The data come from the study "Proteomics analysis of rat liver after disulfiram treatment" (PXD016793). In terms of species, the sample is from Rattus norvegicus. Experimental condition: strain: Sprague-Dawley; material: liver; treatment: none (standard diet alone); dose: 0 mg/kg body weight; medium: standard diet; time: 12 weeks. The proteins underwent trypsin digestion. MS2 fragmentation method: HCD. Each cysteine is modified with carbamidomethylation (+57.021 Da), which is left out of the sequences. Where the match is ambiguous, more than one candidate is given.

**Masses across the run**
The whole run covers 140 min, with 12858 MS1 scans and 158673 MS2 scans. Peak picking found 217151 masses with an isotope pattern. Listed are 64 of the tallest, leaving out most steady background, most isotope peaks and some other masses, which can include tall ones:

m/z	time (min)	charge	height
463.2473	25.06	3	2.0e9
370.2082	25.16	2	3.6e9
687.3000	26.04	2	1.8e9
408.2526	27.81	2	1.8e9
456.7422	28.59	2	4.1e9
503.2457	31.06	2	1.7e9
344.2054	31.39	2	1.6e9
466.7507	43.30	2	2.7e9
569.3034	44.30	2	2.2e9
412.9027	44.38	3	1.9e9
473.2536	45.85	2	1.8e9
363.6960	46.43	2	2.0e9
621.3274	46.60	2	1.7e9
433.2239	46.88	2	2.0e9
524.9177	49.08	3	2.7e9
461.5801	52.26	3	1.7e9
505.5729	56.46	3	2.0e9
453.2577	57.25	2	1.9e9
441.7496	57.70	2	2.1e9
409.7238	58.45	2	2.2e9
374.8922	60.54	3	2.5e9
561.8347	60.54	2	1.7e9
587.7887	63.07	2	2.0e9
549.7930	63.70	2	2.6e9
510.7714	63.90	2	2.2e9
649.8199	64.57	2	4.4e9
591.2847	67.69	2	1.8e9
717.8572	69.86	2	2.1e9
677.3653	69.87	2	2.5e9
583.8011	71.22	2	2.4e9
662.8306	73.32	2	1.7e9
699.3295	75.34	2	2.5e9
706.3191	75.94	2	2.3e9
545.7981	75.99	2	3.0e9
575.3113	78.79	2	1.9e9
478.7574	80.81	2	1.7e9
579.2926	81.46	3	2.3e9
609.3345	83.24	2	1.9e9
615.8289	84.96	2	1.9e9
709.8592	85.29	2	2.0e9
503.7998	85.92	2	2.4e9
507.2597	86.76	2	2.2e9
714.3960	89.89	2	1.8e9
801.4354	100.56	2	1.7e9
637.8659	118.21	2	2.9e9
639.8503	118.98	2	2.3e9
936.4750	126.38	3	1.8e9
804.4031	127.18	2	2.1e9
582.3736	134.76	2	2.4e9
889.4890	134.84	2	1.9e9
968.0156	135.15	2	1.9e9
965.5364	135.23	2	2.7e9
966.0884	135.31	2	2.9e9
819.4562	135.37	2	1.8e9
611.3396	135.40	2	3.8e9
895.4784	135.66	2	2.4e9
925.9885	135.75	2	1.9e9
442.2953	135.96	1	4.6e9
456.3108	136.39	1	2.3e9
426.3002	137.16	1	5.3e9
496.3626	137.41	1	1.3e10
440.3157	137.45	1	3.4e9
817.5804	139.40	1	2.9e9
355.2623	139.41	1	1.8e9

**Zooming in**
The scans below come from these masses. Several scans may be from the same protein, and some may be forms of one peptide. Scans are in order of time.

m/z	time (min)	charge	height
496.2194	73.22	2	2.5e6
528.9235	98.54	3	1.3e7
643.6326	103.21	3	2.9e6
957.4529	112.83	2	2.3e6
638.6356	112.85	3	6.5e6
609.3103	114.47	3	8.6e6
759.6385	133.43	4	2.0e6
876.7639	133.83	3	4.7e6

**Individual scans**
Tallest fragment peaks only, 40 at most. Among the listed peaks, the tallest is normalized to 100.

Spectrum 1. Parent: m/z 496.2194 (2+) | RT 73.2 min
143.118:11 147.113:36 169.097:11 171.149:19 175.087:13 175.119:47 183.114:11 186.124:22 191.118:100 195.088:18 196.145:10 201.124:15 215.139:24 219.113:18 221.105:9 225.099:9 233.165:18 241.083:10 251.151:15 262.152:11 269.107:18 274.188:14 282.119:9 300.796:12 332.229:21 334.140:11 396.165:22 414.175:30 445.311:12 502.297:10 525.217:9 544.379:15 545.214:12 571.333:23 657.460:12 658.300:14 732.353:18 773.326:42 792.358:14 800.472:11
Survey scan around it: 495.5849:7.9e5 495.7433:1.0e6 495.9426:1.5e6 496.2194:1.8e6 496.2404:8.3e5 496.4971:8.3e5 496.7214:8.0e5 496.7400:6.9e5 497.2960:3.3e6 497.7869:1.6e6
Leading candidate: AFDLMHSGN
Conf.: 99%
Protein: Alcohol dehydrogenase class-3 (Adh4, Q7TQ90)
Peaks accounted for:
m/z 191.12: a2
m/z 219.11: b2
m/z 282.12: int. HSG
m/z 334.14: b3
m/z 396.17: y4-H2O
m/z 414.18: y4
m/z 545.21: y5
m/z 658.30: y6
m/z 773.33: y7

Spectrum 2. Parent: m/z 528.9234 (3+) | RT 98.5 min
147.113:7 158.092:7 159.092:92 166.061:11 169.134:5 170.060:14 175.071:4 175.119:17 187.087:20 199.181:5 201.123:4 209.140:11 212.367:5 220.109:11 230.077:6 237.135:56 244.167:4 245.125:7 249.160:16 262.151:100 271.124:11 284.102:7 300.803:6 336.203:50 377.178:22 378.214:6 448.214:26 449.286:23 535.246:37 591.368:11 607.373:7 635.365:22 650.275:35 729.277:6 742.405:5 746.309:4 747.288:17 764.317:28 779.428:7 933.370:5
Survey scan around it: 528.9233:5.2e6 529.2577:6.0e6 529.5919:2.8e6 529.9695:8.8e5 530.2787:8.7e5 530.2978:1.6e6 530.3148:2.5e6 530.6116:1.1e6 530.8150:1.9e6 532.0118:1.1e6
Leading candidate: VHVLWWNDSADSR
Conf.: 99%
Protein: Nipsnap homolog 3A (C. elegans) (Nipsnap3b, A0A8I6G695)
Peaks accounted for:
m/z 158.09: y1-NH3
m/z 159.09: immonium W
m/z 175.12: y1
m/z 209.14: a2
m/z 230.08: int. ND
m/z 237.14: b2
m/z 245.13: y2-NH3
m/z 262.15: y2
m/z 336.20: b3
m/z 377.18: y3
m/z 448.21: y4
m/z 449.29: b4
m/z 535.25: y5
m/z 607.37: a5
m/z 635.37: b5
m/z 650.28: y6
m/z 746.31: y7-H2O
m/z 747.29: y7-NH3
m/z 764.32: y7
m/z 933.37: y8-NH3

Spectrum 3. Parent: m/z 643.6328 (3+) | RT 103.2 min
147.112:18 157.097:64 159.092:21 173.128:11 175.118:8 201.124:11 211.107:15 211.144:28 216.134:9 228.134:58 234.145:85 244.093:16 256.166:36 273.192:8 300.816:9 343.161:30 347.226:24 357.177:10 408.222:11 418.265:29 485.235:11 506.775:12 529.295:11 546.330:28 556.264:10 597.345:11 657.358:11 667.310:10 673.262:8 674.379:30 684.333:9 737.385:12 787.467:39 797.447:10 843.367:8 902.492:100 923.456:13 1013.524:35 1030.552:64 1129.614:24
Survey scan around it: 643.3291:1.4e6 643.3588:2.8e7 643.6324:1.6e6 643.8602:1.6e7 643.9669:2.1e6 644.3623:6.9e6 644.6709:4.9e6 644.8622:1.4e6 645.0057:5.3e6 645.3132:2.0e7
Leading candidate: TAHSEM(ox)IGYWTVEFGGK
Conf.: 90%
Protein: Nipsnap homolog 3A (C. elegans) (Nipsnap3b, A0A8I6G695)
Peaks accounted for:
m/z 147.11: y1
m/z 159.09: immonium W
m/z 408.22: y4
m/z 673.26: b6
m/z 737.39: y7
m/z 843.37: b8
m/z 923.46: y8
Looks chimeric with: GVVQDLQQAISK, 2+, precursor 643.36. Ions: b2 157.10, y2 234.15, b3 256.17, y3 347.23, y4 418.27, y6 674.38, y7 787.47, y8 902.49, y9 1030.55, y10 1129.61

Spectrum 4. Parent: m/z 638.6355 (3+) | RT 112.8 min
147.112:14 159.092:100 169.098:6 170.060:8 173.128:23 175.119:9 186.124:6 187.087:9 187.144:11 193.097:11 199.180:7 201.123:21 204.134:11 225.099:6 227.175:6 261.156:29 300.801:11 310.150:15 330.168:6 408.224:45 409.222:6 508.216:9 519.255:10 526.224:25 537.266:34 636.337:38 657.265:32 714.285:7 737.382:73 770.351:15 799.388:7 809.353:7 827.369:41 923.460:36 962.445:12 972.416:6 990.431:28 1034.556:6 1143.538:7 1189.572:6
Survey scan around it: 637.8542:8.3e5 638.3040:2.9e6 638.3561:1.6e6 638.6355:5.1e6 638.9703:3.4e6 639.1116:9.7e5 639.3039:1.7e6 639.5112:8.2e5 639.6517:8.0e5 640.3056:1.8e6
Leading candidate: TAHSEMIGYWTVEFGGK as its M+1 isotope
Conf.: 99%
Protein: Nipsnap homolog 3A (C. elegans) (Nipsnap3b, A0A8I6G695)
Peaks accounted for:
m/z 147.11: y1
m/z 159.09: immonium W
m/z 173.13: int. TV-CO
m/z 186.12: y2-H2O
m/z 201.12: int. TV
m/z 204.13: y2
m/z 225.10: int. HS
m/z 261.16: y3
m/z 310.15: b3
m/z 330.17: int. TVE
m/z 408.22: y4
m/z 508.22: b5-H2O
m/z 519.26: y5-H2O
m/z 526.22: b5
m/z 537.27: y5
m/z 636.34: y6
m/z 657.27: b6
m/z 737.38: y7
m/z 770.35: b7
m/z 809.35: b8-H2O
m/z 827.37: b8
m/z 923.46: y8
m/z 962.45: a9
m/z 972.42: b9-H2O
m/z 990.43: b9
m/z 1143.54: y10

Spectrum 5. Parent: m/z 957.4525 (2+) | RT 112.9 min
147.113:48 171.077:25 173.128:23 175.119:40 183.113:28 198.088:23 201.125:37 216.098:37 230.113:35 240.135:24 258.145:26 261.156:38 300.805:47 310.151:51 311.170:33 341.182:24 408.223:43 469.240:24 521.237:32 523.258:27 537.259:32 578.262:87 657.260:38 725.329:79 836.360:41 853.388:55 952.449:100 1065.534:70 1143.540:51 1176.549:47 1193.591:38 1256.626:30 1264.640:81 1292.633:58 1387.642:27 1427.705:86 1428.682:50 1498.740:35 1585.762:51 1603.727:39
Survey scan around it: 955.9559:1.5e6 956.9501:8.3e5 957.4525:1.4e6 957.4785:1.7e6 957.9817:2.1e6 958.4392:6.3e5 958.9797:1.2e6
Leading candidate: TAHSEMIGYWTVEFGGK as its M+1 isotope
Conf.: 90%
Protein: Nipsnap homolog 3A (C. elegans) (Nipsnap3b, A0A8I6G695)
Peaks accounted for:
m/z 147.11: y1
m/z 261.16: y3
m/z 310.15: b3
m/z 408.22: y4
m/z 537.26: y5
m/z 657.26: b6
m/z 1143.54: y10
m/z 1256.63: y11
m/z 1603.73: y14

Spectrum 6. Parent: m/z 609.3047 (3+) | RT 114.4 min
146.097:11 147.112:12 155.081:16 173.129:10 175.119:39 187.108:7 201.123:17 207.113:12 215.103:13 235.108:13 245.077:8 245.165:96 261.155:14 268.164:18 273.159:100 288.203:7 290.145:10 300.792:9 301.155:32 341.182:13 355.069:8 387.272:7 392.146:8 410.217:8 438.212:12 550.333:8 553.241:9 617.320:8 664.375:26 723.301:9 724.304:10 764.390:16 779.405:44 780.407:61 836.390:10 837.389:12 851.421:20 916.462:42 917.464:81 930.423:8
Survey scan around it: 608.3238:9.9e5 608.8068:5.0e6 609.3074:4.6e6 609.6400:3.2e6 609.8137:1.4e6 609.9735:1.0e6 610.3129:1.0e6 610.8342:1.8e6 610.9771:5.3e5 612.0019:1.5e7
Leading candidate: VDEFVTGNLSFDQINK
Conf.: 90%
Protein: Alcohol dehydrogenase class-3 (Adh4, Q7TQ90)
Peaks accounted for:
m/z 147.11: y1
m/z 187.11: a2
m/z 215.10: b2
m/z 261.16: y2
m/z 617.32: y5
m/z 764.39: y6
m/z 851.42: y7

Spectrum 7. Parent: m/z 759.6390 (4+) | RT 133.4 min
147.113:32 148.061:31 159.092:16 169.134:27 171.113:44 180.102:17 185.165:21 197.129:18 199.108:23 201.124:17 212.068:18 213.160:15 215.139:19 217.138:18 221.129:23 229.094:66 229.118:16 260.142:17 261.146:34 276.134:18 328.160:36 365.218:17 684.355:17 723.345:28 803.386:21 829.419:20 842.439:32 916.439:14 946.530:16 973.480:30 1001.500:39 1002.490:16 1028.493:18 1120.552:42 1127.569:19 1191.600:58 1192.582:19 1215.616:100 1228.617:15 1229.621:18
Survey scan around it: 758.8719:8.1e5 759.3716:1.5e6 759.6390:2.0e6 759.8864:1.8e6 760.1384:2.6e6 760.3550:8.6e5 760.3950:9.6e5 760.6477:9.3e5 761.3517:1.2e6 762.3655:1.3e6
Leading candidate: TPPKEGVYELATFQMKPGGPALWGDAFK
Conf.: 60%
Protein: Nipsnap homolog 3A (C. elegans) (Nipsnap3b, A0A8I6G695), if the peptide is right
Peaks accounted for:
m/z 147.11: y1
m/z 159.09: immonium W
m/z 171.11: a2
m/z 199.11: b2
m/z 365.22: y3
m/z 723.35: y6
m/z 1001.50: b9
m/z 1215.62: y12
Looks chimeric with: NNVAFMSYFLQGK, 2+, precursor 759.87. Ions: b2 229.09, b3 328.16, y7 842.44, y8 973.48, y9 1120.55

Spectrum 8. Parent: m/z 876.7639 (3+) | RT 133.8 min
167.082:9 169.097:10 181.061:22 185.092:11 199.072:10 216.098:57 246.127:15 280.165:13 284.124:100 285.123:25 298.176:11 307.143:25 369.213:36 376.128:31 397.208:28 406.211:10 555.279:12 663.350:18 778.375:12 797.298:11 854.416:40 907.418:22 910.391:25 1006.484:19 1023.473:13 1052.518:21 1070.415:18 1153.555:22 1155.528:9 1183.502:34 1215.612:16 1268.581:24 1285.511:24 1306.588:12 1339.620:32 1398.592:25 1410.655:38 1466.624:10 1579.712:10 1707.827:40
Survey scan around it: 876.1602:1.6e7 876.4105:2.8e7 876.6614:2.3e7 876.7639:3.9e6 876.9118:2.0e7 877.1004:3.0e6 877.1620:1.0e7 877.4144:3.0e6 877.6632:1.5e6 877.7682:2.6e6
Leading candidate: EGVYELATFQM(ox)KPGGPALWGDAFK
Conf.: 60%
Protein: Nipsnap homolog 3A (C. elegans) (Nipsnap3b, A0A8I6G695), if the peptide is right
Peaks accounted for:
m/z 663.35: y13-H2O++
m/z 1215.61: y12

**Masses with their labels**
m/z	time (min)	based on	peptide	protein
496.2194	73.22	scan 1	AFDLMHSGN	Adh4
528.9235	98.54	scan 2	VHVLWWNDSADSR	Nipsnap3b
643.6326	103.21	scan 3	TAHSEM(ox)IGYWTVEFGGK	Nipsnap3b
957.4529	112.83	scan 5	TAHSEMIGYWTVEFGGK as its M+1 isotope	Nipsnap3b
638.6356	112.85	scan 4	TAHSEMIGYWTVEFGGK as its M+1 isotope	Nipsnap3b
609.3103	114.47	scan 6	VDEFVTGNLSFDQINK	Adh4
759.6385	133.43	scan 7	TPPKEGVYELATFQMKPGGPALWGDAFK (uncertain)	Nipsnap3b, if the peptide is right
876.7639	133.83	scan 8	EGVYELATFQM(ox)KPGGPALWGDAFK (uncertain)	Nipsnap3b, if the peptide is right

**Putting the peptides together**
- Scans 1 and 6: 2 peptides of Alcohol dehydrogenase class-3 (Adh4, Q7TQ90). These scans cover residues 847-871 of its 872 residues.
- Scans 2, 3, 4 and 5: 2 peptides of Nipsnap homolog 3A (C. elegans) (Nipsnap3b, A0A8I6G695). These scans cover residues 93-109 and 223-235 of its 276 residues. Scans 7 and 8 may belong here too.